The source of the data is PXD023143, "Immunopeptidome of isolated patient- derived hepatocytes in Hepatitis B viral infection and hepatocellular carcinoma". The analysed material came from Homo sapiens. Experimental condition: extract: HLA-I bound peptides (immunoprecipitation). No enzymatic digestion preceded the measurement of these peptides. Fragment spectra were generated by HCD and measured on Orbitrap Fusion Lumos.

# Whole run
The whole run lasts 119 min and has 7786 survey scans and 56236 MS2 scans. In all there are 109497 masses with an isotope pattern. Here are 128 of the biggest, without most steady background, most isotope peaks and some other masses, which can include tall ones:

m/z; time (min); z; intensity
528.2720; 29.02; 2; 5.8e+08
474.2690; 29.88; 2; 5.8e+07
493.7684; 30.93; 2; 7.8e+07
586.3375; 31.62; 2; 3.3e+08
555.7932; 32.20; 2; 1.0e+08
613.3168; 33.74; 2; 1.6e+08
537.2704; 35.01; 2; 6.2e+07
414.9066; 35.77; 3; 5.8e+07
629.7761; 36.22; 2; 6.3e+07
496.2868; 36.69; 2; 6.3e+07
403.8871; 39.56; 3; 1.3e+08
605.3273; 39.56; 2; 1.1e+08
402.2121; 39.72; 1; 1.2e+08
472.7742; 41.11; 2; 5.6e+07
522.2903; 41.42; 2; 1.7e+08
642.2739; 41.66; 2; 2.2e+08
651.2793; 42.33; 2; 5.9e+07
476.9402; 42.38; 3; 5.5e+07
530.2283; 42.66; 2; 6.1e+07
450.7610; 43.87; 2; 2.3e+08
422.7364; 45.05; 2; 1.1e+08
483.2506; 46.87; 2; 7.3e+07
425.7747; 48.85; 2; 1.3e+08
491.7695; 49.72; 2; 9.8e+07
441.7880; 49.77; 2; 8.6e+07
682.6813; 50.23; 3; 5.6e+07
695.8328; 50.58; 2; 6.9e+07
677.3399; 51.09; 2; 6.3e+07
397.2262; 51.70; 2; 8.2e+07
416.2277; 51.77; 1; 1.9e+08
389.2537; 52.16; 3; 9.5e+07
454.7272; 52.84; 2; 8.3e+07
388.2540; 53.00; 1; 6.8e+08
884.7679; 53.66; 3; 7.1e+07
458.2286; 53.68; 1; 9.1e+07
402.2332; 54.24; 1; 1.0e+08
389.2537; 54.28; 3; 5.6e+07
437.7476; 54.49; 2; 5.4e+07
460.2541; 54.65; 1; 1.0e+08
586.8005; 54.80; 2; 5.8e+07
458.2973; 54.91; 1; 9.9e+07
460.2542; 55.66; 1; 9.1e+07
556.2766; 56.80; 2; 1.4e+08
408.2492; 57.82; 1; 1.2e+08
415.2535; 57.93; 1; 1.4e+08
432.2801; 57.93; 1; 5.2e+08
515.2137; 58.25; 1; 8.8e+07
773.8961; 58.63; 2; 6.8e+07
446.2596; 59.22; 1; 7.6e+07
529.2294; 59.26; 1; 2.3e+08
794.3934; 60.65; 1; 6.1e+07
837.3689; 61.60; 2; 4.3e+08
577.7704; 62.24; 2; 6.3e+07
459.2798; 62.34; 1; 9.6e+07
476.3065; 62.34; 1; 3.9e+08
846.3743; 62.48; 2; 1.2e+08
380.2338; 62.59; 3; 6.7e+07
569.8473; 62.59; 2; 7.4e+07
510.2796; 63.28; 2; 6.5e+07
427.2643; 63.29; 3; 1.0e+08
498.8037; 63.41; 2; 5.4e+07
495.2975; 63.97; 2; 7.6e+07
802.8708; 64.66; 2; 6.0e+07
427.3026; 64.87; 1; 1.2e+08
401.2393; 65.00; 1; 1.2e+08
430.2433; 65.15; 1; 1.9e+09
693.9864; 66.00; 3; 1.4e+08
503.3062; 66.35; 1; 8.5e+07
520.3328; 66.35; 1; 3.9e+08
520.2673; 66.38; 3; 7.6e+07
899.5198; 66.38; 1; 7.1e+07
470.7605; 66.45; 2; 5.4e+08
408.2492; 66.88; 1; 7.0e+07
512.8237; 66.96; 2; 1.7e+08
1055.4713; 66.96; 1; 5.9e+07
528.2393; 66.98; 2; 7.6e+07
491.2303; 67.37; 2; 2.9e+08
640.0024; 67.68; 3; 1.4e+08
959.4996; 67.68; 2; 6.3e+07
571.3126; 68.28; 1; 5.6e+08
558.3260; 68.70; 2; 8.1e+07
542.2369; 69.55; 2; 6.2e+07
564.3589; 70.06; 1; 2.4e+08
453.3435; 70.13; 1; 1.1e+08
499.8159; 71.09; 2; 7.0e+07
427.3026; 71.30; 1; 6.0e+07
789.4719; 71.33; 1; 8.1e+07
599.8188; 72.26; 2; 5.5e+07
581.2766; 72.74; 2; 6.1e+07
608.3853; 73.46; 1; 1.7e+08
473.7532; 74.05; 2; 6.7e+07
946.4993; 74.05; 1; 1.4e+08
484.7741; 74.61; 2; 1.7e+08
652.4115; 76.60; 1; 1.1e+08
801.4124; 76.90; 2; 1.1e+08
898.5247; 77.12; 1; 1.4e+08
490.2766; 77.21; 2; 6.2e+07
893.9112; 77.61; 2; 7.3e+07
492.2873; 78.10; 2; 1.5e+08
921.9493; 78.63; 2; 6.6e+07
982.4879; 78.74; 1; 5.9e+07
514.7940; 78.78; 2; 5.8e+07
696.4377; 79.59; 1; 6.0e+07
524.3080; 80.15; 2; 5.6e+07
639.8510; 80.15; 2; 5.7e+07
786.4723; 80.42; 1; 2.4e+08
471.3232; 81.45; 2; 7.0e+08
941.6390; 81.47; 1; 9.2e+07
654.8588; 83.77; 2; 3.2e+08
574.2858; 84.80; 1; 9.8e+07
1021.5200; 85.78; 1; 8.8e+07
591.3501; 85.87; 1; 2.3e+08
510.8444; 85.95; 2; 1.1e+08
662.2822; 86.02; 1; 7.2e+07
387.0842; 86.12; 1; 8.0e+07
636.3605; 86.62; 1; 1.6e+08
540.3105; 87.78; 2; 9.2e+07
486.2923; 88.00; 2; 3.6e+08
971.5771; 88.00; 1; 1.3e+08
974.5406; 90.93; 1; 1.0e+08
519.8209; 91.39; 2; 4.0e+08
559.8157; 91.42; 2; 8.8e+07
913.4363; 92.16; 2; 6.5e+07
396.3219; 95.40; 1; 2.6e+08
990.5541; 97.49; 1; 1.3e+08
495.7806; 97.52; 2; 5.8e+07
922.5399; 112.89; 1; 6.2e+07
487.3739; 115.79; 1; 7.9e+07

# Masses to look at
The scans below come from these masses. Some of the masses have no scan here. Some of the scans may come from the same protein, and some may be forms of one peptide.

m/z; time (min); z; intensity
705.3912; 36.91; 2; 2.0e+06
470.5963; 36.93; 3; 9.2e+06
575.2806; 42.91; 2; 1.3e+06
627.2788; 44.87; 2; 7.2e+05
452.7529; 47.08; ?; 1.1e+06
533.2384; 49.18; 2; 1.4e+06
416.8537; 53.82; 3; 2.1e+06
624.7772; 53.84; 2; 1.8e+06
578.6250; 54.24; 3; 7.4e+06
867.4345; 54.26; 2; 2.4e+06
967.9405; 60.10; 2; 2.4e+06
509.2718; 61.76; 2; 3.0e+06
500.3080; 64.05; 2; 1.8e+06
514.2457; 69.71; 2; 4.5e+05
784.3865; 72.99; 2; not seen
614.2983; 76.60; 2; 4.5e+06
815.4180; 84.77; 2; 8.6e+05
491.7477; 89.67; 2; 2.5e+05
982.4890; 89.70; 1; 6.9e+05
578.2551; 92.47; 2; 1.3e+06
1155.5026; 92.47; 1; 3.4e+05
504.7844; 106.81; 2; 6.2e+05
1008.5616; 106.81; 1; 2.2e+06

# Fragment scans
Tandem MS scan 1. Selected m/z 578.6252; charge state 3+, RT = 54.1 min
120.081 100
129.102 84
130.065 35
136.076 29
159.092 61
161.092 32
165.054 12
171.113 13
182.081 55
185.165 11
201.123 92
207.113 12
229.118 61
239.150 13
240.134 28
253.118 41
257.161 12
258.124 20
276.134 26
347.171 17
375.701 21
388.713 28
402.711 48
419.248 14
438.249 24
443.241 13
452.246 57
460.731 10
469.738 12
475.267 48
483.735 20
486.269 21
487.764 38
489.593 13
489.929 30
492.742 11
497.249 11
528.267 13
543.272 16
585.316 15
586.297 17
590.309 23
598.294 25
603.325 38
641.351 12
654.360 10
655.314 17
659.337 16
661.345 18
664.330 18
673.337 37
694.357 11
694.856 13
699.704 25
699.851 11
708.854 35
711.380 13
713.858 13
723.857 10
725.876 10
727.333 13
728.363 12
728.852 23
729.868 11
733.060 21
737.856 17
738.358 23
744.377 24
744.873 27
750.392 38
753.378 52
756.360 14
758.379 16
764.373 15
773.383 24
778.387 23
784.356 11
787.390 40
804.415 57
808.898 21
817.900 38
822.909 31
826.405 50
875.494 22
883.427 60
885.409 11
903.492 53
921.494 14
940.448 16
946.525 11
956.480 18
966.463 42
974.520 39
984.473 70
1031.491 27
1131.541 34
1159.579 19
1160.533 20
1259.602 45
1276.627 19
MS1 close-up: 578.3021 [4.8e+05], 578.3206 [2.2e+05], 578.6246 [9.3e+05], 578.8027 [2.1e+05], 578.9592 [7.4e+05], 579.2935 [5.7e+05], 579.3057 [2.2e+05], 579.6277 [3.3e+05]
Marked peaks:
- 120.081: imm. F
- 201.123: a2
- 984.473: b10
- 159.092: imm. W
- 229.118: b2
- 883.427: b9
- 753.378: y14++
- 826.405: b8
- 475.267: y4
- 1259.602: b12
- 966.463: b10-H2O
- 787.390: b14++
- 603.325: y5
- 750.392: y6
- 817.900: y15++
- 1131.541: b11
- 161.092: y2
- 822.909: b15++
- 744.873: y14-H2O++ 13C
- 276.134: int(FQ)
- 744.377: y14-H2O++
- 778.387: b14-H2O++
- 590.309: int(FQKW)
- 375.701: y6++
- 808.898: y15-H2O++
- 486.269: b4
- 258.124: int(WA)
- 483.735: b10-H2O++
- 956.480: a10
- 586.297: y5-NH3
- 347.171: y3
- 694.856: b13++ 13C
- 443.241: int(QKW)
- 711.380: b7
- 257.161: int(QK)
- 694.357: b13++
- 492.742: b10++
- 654.360: b6
Putative peptide: VETRPAGDGTFQKWAA
Match confidence: 99%
Other candidates: none in contention
From: HLA class I histocompatibility antigen, A alpha chain (HLA-A, P04439) (or a close relative)

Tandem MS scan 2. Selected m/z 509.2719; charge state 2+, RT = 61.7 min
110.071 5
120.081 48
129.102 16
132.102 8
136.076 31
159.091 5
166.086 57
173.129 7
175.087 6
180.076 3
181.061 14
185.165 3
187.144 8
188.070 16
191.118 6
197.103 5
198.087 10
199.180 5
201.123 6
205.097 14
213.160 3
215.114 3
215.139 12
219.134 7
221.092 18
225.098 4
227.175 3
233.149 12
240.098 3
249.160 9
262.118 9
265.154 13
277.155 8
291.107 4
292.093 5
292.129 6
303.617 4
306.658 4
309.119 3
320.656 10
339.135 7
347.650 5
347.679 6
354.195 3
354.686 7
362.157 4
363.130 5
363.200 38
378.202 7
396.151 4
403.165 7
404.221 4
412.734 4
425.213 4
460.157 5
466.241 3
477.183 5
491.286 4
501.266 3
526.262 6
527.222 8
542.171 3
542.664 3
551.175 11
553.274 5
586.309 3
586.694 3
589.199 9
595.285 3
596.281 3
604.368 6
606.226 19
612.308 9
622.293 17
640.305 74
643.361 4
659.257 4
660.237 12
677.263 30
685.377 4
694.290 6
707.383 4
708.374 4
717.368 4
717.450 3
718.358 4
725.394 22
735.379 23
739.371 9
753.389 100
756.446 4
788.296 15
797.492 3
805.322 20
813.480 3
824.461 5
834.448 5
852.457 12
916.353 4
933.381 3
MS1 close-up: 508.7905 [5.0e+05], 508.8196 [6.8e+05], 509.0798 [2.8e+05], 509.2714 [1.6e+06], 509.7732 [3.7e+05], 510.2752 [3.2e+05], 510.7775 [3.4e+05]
Marked peaks:
- 753.389: b7
- 640.305: b6
- 166.086: y1
- 120.081: imm. F
- 735.379: b7-H2O
- 725.394: a7
- 622.293: b6-H2O
- 265.154: y2
- 852.457: b8
- 320.656: b6++
- 612.308: a6
- 173.129: a2
- 526.262: b5
- 201.123: b2
- 110.071: imm. H
- 834.448: b8-H2O
- 824.461: a8
- 425.213: b4
- 466.241: int(HTNI)
Putative peptide: ISSHTNIVF
Match confidence: 99%
Other candidates: none in contention
From: Lysosomal Pro-X carboxypeptidase (PRCP, P42785)

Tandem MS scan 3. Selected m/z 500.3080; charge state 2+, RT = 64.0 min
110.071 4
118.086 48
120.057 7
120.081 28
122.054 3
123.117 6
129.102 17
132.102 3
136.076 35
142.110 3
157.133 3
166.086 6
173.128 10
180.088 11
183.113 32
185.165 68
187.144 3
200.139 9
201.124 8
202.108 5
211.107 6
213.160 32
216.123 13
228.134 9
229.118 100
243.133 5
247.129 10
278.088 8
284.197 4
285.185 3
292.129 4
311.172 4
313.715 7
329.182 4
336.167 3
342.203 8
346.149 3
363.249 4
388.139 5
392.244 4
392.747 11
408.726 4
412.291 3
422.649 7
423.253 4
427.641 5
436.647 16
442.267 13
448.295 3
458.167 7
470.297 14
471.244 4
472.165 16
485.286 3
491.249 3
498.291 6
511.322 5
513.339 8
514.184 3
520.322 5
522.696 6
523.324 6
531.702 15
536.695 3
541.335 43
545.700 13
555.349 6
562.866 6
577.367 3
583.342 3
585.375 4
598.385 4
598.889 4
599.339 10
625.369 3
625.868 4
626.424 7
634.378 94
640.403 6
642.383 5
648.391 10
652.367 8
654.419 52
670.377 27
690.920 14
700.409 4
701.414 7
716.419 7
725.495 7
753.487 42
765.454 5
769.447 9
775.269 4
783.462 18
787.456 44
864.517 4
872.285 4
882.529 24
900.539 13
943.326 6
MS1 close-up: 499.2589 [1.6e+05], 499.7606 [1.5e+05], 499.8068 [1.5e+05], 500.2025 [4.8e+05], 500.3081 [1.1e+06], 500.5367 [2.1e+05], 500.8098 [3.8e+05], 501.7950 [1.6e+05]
Marked peaks:
- 229.118: y2-H2O
- 185.165: a2
- 654.419: b6
- 118.086: y1
- 787.456: y7
- 541.335: b5
- 753.487: b7
- 213.160: b2
- 882.529: b8
- 470.297: int(KELV)
- 900.539: y8
- 442.267: int(LAKE)
- 247.129: y2
- 769.447: y7-H2O
- 200.139: int(AK)
- 513.339: a5
- 342.203: int(ELV)
- 626.424: a6
- 725.495: a7
- 716.419: y6
- 523.324: b5-H2O
- 243.133: int(EL)
- 864.517: b8-H2O
- 329.182: int(AKE)
- 471.244: int(ELVE)
- 284.197: b3
- 311.172: int(AKE-H2O)
- 412.291: b4
Putative peptide: VLAKELVEV
Match confidence: 99%
Other candidates: none in contention
From: Rootletin (CROCC, Q5TZA2) (or a close relative)

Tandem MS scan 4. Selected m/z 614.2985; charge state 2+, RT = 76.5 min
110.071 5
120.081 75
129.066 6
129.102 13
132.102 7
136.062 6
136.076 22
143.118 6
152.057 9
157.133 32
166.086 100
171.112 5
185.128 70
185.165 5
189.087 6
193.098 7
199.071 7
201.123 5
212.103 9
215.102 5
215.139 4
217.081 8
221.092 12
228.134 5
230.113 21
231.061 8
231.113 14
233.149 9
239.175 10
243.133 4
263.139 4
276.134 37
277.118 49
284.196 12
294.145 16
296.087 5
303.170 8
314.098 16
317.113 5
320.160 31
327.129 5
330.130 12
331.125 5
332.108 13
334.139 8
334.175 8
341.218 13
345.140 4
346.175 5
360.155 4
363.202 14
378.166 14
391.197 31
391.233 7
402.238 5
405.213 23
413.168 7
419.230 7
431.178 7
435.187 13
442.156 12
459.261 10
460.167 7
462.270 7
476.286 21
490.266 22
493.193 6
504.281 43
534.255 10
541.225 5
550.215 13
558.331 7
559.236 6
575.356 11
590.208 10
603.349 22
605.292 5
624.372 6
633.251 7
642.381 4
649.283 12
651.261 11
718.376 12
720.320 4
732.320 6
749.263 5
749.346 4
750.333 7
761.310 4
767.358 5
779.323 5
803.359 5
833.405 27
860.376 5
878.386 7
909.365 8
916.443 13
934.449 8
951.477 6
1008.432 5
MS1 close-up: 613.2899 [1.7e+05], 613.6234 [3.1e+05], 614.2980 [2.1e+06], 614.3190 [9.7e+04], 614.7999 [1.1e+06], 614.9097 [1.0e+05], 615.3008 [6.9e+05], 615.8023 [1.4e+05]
Marked peaks:
- 166.086: y1
- 120.081: imm. F
- 185.128: b2
- 277.118: y2-NH3
- 504.281: b5
- 276.134: y2-H2O
- 157.133: a2
- 320.160: int(VGY)
- 391.197: int(AVGY)
- 833.405: b8
- 603.349: b6
- 136.076: imm. Y
- 476.286: a5
- 230.113: int(TQ)
- 314.098: int(DDT-H2O)
- 294.145: y2
- 378.166: y3-NH3
- 916.443: b9-H2O
- 341.218: b4
- 332.108: int(DDT)
- 435.187: int(GYVD)
- 284.196: b3
- 221.092: int(GY)
- 330.130: int(VDD)
- 718.376: b7
- 575.356: a6
- 212.103: int(TQ-H2O)
- 934.449: b9
- 217.081: int(DT)
- 231.061: int(DD)
- 419.230: int(VGYV)
- 193.098: int(GY-CO)
- 199.071: int(DT-H2O)
- 460.167: int(DDTQ)
- 431.178: int(VDDT)
- 493.193: y4-NH3
- 189.087: int(DT-CO)
- 143.118: int(AV-CO)
- 228.134: int(AVG)
- 327.129: int(DTQ-H2O)
- 215.102: int(VD)
- 171.112: int(AV)
- 605.292: precursor-H2O++
- 345.140: int(DTQ)
- 263.139: int(YV)
Putative peptide: IAVGYVDDTQF
Match confidence: 99%
Other candidates: none in contention
From: HLA class I histocompatibility antigen, A alpha chain (HLA-A, P04439)

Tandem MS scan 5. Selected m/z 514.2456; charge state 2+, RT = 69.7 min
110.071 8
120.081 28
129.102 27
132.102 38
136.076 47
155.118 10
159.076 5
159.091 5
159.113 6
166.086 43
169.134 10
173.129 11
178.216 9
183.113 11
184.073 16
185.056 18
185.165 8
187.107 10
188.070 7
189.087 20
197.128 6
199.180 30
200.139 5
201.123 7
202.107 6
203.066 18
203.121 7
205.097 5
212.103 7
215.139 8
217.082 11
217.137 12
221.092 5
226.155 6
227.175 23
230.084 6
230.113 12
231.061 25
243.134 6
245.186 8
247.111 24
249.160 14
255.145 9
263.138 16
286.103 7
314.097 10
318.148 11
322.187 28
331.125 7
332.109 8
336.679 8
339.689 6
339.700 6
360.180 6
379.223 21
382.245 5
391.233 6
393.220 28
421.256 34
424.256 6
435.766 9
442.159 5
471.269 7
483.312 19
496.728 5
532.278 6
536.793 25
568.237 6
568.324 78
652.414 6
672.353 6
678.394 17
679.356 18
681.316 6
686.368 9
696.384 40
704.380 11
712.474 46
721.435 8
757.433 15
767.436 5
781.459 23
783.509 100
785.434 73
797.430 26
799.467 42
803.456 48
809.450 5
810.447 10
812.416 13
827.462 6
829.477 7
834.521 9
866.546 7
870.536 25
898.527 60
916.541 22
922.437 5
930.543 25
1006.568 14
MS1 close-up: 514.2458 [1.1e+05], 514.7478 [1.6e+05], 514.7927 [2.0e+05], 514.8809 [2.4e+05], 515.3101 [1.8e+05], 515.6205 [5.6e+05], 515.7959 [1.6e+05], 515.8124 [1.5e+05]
Marked peaks:
- 568.324: y4
- 166.086: y1
- 696.384: y5
- 421.256: y3
- 322.187: y2
- 120.081: imm. F
- 797.430: y6
- 231.061: b2
- 203.066: a2
- 679.356: y5-NH3
- 314.097: b3-H2O
- 332.109: b3
- 442.159: b4-H2O
Putative peptide: DDTQFVRF
Match confidence: 99%
Other candidates: none in contention
From: HLA class I histocompatibility antigen, A alpha chain (HLA-A, P04439) (or a close relative)

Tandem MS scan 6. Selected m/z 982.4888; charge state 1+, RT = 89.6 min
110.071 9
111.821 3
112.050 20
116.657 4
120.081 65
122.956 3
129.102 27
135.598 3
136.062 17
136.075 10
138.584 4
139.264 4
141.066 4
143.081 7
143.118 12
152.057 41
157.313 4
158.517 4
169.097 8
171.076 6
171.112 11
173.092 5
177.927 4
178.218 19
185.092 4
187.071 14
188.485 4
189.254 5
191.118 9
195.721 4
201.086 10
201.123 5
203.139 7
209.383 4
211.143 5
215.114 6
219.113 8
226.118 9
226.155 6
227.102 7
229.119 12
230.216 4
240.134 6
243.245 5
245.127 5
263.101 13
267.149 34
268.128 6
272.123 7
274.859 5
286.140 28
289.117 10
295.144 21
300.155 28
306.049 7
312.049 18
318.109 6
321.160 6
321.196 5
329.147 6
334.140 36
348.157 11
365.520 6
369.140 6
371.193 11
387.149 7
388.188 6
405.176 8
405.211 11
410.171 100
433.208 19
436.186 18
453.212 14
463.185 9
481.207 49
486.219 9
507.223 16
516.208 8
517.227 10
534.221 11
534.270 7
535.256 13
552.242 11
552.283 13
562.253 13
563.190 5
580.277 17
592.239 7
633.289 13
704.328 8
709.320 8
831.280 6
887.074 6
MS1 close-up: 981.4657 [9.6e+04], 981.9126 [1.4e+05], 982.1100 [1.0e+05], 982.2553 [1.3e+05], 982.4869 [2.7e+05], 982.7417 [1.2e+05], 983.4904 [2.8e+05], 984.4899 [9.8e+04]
Marked peaks:
- 410.171: b3
- 120.081: imm. F
- 481.207: b4
- 334.140: int(FDA)
- 267.149: a2
- 286.140: int(DAV)
- 300.155: int(AVE)
- 295.144: b2
- 433.208: int(FDAV)
- 580.277: b5
- 453.212: a4
- 552.283: a5
- 371.193: int(AVEA)
- 709.320: b6
- 203.139: y2
- 272.123: int(EAA)
Putative peptide: FFDAVEAAL
Match confidence: 98%
Other candidates: none in contention
From: Ceramide transfer protein (CERT1, Q9Y5P4)

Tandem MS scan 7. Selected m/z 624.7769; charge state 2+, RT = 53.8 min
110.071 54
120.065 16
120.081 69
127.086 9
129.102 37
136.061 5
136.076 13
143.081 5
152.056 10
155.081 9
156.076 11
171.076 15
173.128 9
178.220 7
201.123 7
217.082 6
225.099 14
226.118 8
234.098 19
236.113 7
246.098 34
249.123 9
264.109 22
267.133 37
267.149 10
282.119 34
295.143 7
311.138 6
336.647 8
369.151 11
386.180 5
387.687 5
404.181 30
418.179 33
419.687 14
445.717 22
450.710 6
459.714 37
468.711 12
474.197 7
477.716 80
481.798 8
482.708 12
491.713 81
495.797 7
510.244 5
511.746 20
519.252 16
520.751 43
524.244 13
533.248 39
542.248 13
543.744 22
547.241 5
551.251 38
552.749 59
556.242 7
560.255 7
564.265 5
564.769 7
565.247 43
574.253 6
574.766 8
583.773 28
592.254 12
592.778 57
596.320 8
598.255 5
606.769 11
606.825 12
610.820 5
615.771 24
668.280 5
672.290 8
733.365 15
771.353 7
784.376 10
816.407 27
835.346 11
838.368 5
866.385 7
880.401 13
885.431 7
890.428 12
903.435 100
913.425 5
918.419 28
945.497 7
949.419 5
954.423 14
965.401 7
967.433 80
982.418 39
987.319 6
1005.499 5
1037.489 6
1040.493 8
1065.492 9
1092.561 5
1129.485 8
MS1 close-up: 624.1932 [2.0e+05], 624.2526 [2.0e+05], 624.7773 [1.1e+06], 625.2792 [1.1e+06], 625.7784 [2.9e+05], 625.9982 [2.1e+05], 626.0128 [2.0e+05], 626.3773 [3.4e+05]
Marked peaks:
- 903.435: y7-CH4SO
- 491.713: b8++
- 967.433: y7
- 120.081: imm. F
- 552.749: y8++
- 592.778: precursor-CH4SO++
- 110.071: imm. H
- 520.751: y8-CH4SO++
- 565.247: b9++
- 982.418: b8
- 267.133: y2
- 282.119: b3
- 418.179: b7++
- 918.419: b8-CH4SO
- 816.407: y6-CH4SO
- 615.771: precursor-H2O++
- 264.109: b3-H2O
- 543.744: y8-H2O++
- 120.065: y1
- 733.365: y5
- 954.423: a8
- 225.099: int(SH)
- 880.401: y6
- 136.076: imm. Y
- 482.708: b8-H2O++
- 835.346: b7
- 369.151: b4
- 267.149: int(FF-CO)
- 1065.492: b9-CH4SO
- 249.123: y2-H2O
- 1129.485: b9
- 336.647: b6++
- 1040.493: y8-CH4SO
- 672.290: b6
- 771.353: b7-CH4SO
- 556.242: b9-H2O++
- 295.143: int(FF)
- 311.138: int(YF)
- 949.419: y7-H2O
Putative peptide: GSHSM(ox)RYFFT
Match confidence: 99%
Other candidates: none in contention
From: HLA class I histocompatibility antigen, A alpha chain (HLA-A, P04439)

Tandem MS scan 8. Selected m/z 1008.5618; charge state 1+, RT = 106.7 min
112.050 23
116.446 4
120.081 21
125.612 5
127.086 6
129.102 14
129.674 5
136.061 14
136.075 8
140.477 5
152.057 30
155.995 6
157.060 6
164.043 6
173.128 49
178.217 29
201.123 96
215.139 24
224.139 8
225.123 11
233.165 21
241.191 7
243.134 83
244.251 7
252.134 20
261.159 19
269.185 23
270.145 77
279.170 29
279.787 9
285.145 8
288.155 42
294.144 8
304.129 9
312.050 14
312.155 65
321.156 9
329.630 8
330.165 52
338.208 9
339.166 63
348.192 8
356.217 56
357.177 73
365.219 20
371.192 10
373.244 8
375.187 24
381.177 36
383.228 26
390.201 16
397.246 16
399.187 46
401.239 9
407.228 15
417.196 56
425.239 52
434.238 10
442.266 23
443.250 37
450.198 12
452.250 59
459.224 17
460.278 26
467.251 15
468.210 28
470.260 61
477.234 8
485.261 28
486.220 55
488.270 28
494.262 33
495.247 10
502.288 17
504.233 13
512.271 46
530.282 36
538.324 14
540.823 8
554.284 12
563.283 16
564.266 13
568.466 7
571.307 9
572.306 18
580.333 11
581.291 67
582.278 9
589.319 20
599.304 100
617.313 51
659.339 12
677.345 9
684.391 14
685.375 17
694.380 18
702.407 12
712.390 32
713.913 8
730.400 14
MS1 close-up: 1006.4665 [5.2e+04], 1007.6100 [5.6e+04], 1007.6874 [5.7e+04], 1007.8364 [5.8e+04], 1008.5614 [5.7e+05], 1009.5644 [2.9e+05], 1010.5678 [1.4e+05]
Marked peaks:
- 599.304: b6-H2O
- 201.123: b2
- 357.177: b4-H2O
- 312.155: int(SLE-H2O)
- 470.260: b5-H2O
- 356.217: int(LEL)
- 417.196: int(SSLE)
- 330.165: int(SLE)
- 617.313: b6
- 173.128: a2
- 288.155: b3
- 443.250: int(SLEL)
- 712.390: b7-H2O
- 279.170: y2
- 488.270: b5
- 460.278: a5
- 375.187: b4
- 120.081: imm. F
- 589.319: a6
- 261.159: y2-H2O
- 390.201: int(ELF)
- 730.400: b7
- 702.407: a7
- 338.208: int(LEL-H2O)
- 401.239: int(LSSL)
Putative peptide: SLSSLELFL
Match confidence: 99%
Other candidates: none in contention
From: Coiled-coil domain-containing protein 91 (CCDC91, Q7Z6B0)

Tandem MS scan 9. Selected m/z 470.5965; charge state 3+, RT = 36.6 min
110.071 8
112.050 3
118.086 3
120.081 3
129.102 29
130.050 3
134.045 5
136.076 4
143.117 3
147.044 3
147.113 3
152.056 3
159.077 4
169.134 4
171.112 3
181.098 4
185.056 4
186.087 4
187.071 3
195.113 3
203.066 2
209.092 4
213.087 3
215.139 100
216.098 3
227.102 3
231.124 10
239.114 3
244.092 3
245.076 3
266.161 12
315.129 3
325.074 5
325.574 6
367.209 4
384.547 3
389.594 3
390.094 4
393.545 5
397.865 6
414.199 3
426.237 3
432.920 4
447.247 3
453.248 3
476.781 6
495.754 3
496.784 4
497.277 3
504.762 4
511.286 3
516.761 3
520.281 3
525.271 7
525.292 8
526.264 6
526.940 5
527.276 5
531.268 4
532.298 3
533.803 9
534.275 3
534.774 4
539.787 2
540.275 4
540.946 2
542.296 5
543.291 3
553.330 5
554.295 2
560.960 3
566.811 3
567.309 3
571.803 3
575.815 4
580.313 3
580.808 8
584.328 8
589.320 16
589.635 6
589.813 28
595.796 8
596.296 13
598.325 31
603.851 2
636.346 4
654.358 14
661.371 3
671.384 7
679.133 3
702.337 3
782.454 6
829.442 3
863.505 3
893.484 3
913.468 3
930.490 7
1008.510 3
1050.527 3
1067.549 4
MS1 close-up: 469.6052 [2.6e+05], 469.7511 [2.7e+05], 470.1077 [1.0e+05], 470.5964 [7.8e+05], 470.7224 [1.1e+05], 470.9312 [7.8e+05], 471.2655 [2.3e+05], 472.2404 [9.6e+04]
Marked peaks:
- 215.139: y2
- 598.325: b11++
- 589.813: b11-NH3++
- 589.320: b11-H2O++
- 654.358: b6
- 266.161: b2
- 533.803: b10++
- 110.071: imm. H
- 525.292: b10-NH3++
- 476.781: b9++
- 782.454: b7
- 636.346: b6-H2O
- 209.092: int(EP-H2O)
- 186.087: int(AN)
- 367.209: b3
- 171.112: int(VA)
- 244.092: int(NE)
- 315.129: int(ANE)
- 414.199: int(VANE)
- 239.114: int(HT)
- 143.117: int(VA-CO)
- 216.098: int(NE-CO)
- 863.505: b8-H2O
- 118.086: y1
- 227.102: int(EP)
Putative peptide: KHTSSLKVANEPV
Match confidence: 90%
Other candidates: none in contention
From: Delta-1-pyrroline-5-carboxylate dehydrogenase, mitochondrial (ALDH4A1, P30038)

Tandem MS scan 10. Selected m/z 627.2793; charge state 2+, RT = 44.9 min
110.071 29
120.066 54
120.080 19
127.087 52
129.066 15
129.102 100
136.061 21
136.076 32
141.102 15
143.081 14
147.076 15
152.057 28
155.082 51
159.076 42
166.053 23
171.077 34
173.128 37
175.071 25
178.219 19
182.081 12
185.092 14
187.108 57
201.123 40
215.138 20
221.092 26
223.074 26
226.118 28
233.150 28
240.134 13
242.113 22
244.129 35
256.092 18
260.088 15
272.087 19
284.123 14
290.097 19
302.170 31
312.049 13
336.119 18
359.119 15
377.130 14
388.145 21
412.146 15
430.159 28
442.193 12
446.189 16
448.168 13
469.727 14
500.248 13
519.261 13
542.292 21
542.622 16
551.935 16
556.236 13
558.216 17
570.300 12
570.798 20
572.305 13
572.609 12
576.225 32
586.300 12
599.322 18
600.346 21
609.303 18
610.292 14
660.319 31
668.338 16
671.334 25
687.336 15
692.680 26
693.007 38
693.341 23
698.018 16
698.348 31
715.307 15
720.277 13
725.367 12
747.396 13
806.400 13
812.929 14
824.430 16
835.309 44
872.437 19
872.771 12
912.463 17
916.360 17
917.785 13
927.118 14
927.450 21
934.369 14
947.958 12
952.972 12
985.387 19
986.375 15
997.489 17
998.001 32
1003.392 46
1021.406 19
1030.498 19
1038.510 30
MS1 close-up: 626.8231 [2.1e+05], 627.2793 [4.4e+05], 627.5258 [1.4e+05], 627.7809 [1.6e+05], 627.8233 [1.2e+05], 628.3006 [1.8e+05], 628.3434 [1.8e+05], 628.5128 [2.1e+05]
Marked peaks:
- 120.066: y1
- 1003.392: b11-H2O
- 835.309: b9
- 576.225: b6
- 302.170: y3-H2O
- 660.319: y7-H2O
- 233.150: y2
- 430.159: b5-H2O
- 175.071: b2
- 388.145: int(QGSD)
- 215.138: y2-H2O
- 1021.406: b11
- 290.097: b3
- 272.087: b3-H2O
- 558.216: b6-H2O
- 916.360: b10-H2O
- 359.119: b4-H2O
- 147.076: a2
- 260.088: int(GSD)
- 377.130: b4
- 934.369: b10
- 448.168: b5
- 720.277: b8
Putative peptide: SSDSAQGSDVSLT
Match confidence: 99%
Other candidates: none in contention
From: HLA class I histocompatibility antigen, A alpha chain (HLA-A, P04439)

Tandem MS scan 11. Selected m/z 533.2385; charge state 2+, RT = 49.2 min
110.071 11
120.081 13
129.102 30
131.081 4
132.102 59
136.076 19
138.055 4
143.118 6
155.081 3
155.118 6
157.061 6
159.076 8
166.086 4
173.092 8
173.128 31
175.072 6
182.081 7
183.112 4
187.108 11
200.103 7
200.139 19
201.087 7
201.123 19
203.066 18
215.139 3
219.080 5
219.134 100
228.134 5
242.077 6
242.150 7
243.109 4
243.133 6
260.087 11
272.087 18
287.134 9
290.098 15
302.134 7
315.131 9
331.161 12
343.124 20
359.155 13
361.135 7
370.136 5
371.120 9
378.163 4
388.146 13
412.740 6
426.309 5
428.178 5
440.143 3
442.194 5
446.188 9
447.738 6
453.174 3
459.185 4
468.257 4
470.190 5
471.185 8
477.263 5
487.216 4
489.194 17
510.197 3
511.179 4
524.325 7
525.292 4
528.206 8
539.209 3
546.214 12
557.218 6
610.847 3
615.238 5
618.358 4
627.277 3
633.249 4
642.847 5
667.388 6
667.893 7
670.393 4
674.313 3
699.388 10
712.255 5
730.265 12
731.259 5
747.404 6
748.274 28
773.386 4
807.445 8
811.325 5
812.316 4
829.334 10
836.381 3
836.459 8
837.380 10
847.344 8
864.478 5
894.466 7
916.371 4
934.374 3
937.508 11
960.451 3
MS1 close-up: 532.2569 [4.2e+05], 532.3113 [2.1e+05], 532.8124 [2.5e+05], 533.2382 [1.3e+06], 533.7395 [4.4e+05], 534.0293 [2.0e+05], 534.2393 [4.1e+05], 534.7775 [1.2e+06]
Marked peaks:
- 219.134: y2
- 132.102: y1
- 748.274: b8
- 343.124: b4-H2O
- 201.123: y2-H2O
- 272.087: b3-H2O
- 203.066: b2
- 489.194: b5
- 290.098: b3
- 388.146: int(QGSD)
- 359.155: int(GSDV)
- 546.214: b6
- 730.265: b8-H2O
- 187.108: int(VS)
- 260.087: int(GSD)
- 829.334: b9-H2O
- 287.134: int(SAQ)
- 471.185: b5-H2O
- 847.344: b9
- 159.076: int(SA)
- 528.206: b6-H2O
- 302.134: int(SDV)
- 361.135: b4
- 200.103: int(AQ)
- 175.072: a2
- 242.077: int(GSD-H2O)
- 615.238: b7-H2O
- 131.081: int(SA-CO)
- 916.371: b10-H2O
- 633.249: b7
- 934.374: b10
Putative peptide: SDSAQGSDVSL
Match confidence: 99%
Other candidates: none in contention
From: HLA class I histocompatibility antigen, A alpha chain (HLA-A, P04439) (or a close relative)

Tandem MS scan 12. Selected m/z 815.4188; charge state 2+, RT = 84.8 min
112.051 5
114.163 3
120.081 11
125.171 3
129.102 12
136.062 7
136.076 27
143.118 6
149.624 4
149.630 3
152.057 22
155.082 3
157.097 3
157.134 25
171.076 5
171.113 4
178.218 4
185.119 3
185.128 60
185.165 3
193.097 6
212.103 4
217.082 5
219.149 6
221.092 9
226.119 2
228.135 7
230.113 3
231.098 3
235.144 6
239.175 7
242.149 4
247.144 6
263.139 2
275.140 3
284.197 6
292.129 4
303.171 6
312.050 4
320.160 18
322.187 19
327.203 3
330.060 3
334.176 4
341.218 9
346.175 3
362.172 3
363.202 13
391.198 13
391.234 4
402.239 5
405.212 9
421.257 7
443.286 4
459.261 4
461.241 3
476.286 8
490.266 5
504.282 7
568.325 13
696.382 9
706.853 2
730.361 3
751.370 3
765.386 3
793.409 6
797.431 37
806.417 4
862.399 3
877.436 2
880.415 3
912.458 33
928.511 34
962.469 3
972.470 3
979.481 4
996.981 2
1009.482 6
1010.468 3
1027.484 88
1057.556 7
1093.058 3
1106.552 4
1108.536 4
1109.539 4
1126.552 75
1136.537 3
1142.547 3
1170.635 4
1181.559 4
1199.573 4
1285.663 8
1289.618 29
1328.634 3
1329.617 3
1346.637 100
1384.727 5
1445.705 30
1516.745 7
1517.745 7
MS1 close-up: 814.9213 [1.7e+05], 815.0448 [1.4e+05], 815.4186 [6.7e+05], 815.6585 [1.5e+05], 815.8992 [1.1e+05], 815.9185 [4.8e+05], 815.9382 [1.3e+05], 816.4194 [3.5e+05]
Compared with scan 4, this peptide measures about 402.24 Da heavier. The peaks in common include scan 4's b2, b3, b4 and b5. Shifted by that mass: scan 4's y1 to 568.325 (y4 here), y2 to 696.382 (y5 here).
Marked peaks:
- 1346.637: y11
- 1027.484: y8
- 1126.552: y9
- 185.128: b2
- 797.431: y6
- 912.458: y7
- 1445.705: y12
- 1289.618: y10
- 136.076: imm. Y
- 157.134: a2
- 322.187: y2
- 320.160: int(VGY)
- 568.325: y4
- 391.198: int(AVGY)
- 129.102: int(VG-CO)
- 120.081: imm. F
- 696.382: y5
- 341.218: b4
- 221.092: int(GY)
- 476.286: a5
- 1517.745: y13 13C
- 228.135: int(AVG)
- 421.257: y3
- 1516.745: y13
- 504.282: b5
- 143.118: int(AV-CO)
- 193.097: int(GY-CO)
- 284.197: b3
- 219.149: int(FV-CO)
- 235.144: int(YV-CO)
- 247.144: int(FV)
- 1009.482: y8-H2O
- 217.082: int(DT)
- 1109.539: y9-H2O 13C
- 806.417: precursor-H2O++
- 212.103: int(TQ-H2O)
- 171.113: int(AV)
- 1108.536: y9-H2O
- 1328.634: y11-H2O
- 157.097: int(VG)
- 1329.617: y11-NH3
- 230.113: int(TQ)
- 263.139: int(YV)
Putative peptide: IAVGYVDDTQFVRF
Match confidence: 99%
Other candidates: none in contention
From: HLA class I histocompatibility antigen, A alpha chain (HLA-A, P04439)

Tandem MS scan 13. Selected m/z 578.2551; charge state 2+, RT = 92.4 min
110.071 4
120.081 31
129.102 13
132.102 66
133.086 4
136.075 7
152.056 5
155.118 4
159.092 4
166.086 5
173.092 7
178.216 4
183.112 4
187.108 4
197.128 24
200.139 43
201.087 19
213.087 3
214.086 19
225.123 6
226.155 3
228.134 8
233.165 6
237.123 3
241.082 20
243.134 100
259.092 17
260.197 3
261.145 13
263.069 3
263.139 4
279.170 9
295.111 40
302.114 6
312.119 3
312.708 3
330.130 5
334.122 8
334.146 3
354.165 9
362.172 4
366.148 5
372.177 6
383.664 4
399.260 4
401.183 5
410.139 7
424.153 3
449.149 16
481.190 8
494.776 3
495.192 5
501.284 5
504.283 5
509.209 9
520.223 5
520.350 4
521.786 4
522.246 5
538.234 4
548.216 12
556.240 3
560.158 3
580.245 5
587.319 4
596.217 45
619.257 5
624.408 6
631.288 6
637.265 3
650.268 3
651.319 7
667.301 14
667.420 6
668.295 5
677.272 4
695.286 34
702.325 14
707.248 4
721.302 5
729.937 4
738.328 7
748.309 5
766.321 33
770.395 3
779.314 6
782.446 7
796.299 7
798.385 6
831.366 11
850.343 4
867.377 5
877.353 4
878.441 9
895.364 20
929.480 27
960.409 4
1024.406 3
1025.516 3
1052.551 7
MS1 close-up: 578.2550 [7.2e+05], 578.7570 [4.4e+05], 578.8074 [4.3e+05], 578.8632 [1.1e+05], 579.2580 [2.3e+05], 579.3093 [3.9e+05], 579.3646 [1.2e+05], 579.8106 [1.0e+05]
Marked peaks:
- 243.134: y2-H2O
- 132.102: y1
- 596.217: b4
- 295.111: b2
- 695.286: b5
- 766.321: b6
- 120.081: imm. F
- 241.082: int(EE-H2O)
- 895.364: b7
- 201.087: int(AE)
- 259.092: int(EE)
- 449.149: int(M(ox)WD)
- 702.325: b6-CH4SO
- 261.145: y2
- 548.216: int(M(ox)WDV)
- 831.366: b7-CH4SO
- 334.122: int(M(ox)W)
- 481.190: b3
- 738.328: a6
- 173.092: int(AE-CO)
- 372.177: y3-H2O
- 302.114: int(WD)
- 631.288: b5-CH4SO
- 330.130: int(AEE)
- 748.309: b6-H2O
- 401.183: int(WDV)
- 159.092: imm. W
- 960.409: b8-CH4SO
- 877.353: b7-H2O
- 677.272: b5-H2O
- 312.119: int(AEE-H2O)
- 1024.406: b8
Putative peptide: FM(ox)WDVAEEL
Match confidence: 99%
Other candidates: none in contention
From: Lysosomal Pro-X carboxypeptidase (PRCP, P42785)
Likely also present: NIM(ox)DFKLFL, 2+, precursor 578.81. Ions: b2 228.134, y2 279.170, y4 520.350, b5 637.265, y5 667.420, y6 782.446, b7 878.441, y7 929.480, b8 1025.516

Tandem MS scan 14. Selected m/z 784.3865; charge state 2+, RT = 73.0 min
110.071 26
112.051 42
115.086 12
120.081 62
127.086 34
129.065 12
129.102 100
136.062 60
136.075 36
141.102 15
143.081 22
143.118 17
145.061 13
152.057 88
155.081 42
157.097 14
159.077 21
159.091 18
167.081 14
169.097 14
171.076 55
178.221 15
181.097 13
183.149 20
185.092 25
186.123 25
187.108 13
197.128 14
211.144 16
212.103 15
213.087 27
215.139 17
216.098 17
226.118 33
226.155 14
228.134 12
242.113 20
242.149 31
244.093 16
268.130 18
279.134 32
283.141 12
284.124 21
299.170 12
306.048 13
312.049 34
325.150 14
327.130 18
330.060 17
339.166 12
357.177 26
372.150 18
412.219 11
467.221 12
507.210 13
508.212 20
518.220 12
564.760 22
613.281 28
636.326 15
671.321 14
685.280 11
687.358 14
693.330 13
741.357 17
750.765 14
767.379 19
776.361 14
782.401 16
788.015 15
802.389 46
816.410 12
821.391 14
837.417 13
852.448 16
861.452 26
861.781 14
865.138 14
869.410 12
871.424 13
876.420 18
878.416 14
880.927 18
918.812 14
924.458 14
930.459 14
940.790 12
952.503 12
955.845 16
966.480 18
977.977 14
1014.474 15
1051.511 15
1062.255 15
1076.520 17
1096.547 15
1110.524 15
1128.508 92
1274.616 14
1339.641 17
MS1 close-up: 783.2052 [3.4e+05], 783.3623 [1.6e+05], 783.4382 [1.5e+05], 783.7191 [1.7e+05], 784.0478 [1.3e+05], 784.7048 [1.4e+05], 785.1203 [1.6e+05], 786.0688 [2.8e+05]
Marked peaks: no assignments
Putative peptide: not identified

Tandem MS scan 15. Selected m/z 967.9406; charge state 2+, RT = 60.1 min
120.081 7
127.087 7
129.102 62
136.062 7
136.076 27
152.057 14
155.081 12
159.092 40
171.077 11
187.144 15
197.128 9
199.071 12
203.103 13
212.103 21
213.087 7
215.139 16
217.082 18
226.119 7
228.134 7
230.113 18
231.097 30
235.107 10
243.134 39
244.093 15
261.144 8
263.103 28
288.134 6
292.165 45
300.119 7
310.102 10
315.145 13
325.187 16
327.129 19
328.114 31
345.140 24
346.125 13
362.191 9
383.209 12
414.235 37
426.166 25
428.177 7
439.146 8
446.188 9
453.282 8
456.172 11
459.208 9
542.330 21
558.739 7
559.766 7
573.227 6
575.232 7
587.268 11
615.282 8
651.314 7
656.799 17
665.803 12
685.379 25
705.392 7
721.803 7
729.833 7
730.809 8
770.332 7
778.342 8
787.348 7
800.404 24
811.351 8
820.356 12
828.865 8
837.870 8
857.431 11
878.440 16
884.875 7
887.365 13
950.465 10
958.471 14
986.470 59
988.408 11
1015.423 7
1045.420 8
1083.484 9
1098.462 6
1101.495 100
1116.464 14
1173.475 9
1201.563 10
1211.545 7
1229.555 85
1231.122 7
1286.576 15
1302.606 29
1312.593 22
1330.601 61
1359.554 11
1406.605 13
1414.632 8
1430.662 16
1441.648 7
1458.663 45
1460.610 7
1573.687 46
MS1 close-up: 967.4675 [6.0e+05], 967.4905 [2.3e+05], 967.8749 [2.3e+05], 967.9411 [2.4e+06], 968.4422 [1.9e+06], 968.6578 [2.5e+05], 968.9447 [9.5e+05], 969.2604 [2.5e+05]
Marked peaks:
- 1101.495: b9
- 1229.555: b10
- 1330.601: b11
- 986.470: b8
- 1573.687: b13
- 1458.663: b12
- 159.092: imm. W
- 243.134: y2-H2O
- 328.114: int(DTE-H2O)
- 231.097: int(TE)
- 1302.606: a11
- 685.379: b5
- 345.140: int(DQT)
- 800.404: b6
- 1312.593: b11-H2O
- 212.103: int(QT-H2O)
- 327.129: int(DQT-H2O)
- 230.113: int(QT)
- 217.082: int(DT)
- 656.799: b11-H2O++
- 1430.662: a12
- 215.139: b2
- 244.093: int(DQ)
- 187.144: a2
- 958.471: a8
- 203.103: int(TE-CO)
- 346.125: int(DTE)
- 315.145: int(WQ)
- 1406.605: y12
- 665.803: b11++
- 383.209: b3-H2O
- 199.071: int(DT-H2O)
- 587.268: y5-H2O
- 857.431: b7
- 1201.563: a10
- 459.208: y4-H2O
- 197.128: b2-H2O
- 1083.484: b9-H2O
- 362.191: y3
- 446.188: int(TQDT)
- 828.865: b14-H2O++
- 261.144: y2
- 778.342: b13-H2O++
- 837.870: b14++
- 615.282: b10++
- 213.087: int(TE-H2O)
- 787.348: b13++
- 1211.545: b10-H2O
- 729.833: b12++
- 288.134: int(TW)
Putative peptide: LTWQRDGEDQTQDTEL
Match confidence: 99%
Other candidates: none in contention
From: HLA class I histocompatibility antigen, A alpha chain (HLA-A, P04439) (or a close relative)

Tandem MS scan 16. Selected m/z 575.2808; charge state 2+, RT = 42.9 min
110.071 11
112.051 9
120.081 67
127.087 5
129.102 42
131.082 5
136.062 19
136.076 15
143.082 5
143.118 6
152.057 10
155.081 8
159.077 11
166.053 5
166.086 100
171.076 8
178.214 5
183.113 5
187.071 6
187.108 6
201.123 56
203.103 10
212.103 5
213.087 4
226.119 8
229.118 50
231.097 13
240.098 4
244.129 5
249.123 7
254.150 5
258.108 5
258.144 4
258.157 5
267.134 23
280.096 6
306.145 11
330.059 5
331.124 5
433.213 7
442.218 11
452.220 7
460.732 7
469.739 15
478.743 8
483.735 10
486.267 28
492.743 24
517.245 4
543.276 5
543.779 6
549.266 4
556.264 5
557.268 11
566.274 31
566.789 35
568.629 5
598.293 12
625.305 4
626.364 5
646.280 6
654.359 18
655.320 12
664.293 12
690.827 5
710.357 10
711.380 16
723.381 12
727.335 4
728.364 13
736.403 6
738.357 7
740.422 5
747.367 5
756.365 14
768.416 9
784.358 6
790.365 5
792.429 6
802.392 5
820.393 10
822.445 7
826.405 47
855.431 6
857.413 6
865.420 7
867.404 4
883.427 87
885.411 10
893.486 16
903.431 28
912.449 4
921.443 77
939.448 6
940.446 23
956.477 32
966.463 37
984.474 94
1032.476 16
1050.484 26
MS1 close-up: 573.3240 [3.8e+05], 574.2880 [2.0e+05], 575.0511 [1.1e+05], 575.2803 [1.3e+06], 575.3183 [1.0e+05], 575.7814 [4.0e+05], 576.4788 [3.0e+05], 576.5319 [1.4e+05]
Relative to scan 1, the neutral mass is about 584.31 Da lighter. Recurring here: that scan's b2, b4, b6, b7, b8, b9, b10 and b10++. Shifted by that mass: that scan's y6 to 166.086 (y1 here).
Marked peaks:
- 166.086: y1
- 984.474: b10
- 883.427: b9
- 921.443: y9
- 120.081: imm. F
- 201.123: a2
- 229.118: b2
- 826.405: b8
- 966.463: b10-H2O
- 956.477: a10
- 566.274: precursor-H2O++
- 903.431: y9-H2O
- 486.267: b4
- 1050.484: y10
- 492.743: b10++
- 267.134: y2
- 654.359: b6
- 711.380: b7
- 1032.476: y10-H2O
- 231.097: int(ET)
- 664.293: y7
- 306.145: y3-H2O
- 442.218: b9++
- 159.077: int(GT)
- 483.735: b10-H2O++
- 820.393: y8
- 203.103: int(ET-CO)
- 226.119: int(PAG)
- 249.123: y2-H2O
- 452.220: y9-H2O++
- 433.213: b9-H2O++
- 865.420: b9-H2O
- 855.431: a9
- 646.280: y7-H2O
- 131.082: int(GT-CO)
- 331.124: int(GDGT)
- 626.364: a6
- 258.157: int(TR)
- 213.087: int(ET-H2O)
Putative peptide: VETRPAGDGTF
Match confidence: 99%
Other candidates: none in contention
From: HLA class I histocompatibility antigen, A alpha chain (HLA-A, P04439) (or a close relative)

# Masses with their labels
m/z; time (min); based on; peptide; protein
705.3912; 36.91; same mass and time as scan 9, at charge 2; KHTSSLKVANEPV; ALDH4A1
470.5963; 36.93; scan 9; KHTSSLKVANEPV; ALDH4A1
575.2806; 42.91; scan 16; VETRPAGDGTF; HLA-A (or a close relative)
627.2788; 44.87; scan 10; SSDSAQGSDVSLT; HLA-A
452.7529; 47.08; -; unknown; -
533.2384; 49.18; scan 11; SDSAQGSDVSL; HLA-A (or a close relative)
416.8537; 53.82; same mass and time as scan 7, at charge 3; GSHSM(ox)RYFFT; HLA-A
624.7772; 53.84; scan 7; GSHSM(ox)RYFFT; HLA-A
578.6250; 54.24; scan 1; VETRPAGDGTFQKWAA; HLA-A (or a close relative)
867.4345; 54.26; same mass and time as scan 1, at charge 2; VETRPAGDGTFQKWAA; HLA-A (or a close relative)
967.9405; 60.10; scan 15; LTWQRDGEDQTQDTEL; HLA-A (or a close relative)
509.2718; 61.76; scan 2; ISSHTNIVF; PRCP
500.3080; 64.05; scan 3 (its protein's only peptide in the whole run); VLAKELVEV; CROCC (or a close relative) (rests on one peptide)
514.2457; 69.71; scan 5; DDTQFVRF; HLA-A (or a close relative)
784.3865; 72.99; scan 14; unknown; -
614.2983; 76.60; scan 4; IAVGYVDDTQF; HLA-A
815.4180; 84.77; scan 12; IAVGYVDDTQFVRF; HLA-A
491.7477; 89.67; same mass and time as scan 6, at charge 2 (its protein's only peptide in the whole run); FFDAVEAAL; CERT1 (rests on one peptide)
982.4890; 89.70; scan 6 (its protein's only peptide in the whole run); FFDAVEAAL; CERT1 (rests on one peptide)
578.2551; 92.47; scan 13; FM(ox)WDVAEEL; PRCP
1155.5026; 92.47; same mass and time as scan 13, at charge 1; FM(ox)WDVAEEL; PRCP
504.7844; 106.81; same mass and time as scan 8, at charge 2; SLSSLELFL; CCDC91
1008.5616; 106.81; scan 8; SLSSLELFL; CCDC91

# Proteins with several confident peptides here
- Scans 1, 4, 5, 7, 10, 11, 12, 15 and 16: 9 peptides of HLA class I histocompatibility antigen, A alpha chain (HLA-A, P04439). These scans cover residues 25-34, 47-60, 239-270 and 349-361 of its 365 residues. 5 of the peptides could also come from a close relative.
- Scans 2 and 13: 2 peptides of Lysosomal Pro-X carboxypeptidase (PRCP, P42785). These scans cover residues 105-113 and 416-424 of its 496 residues.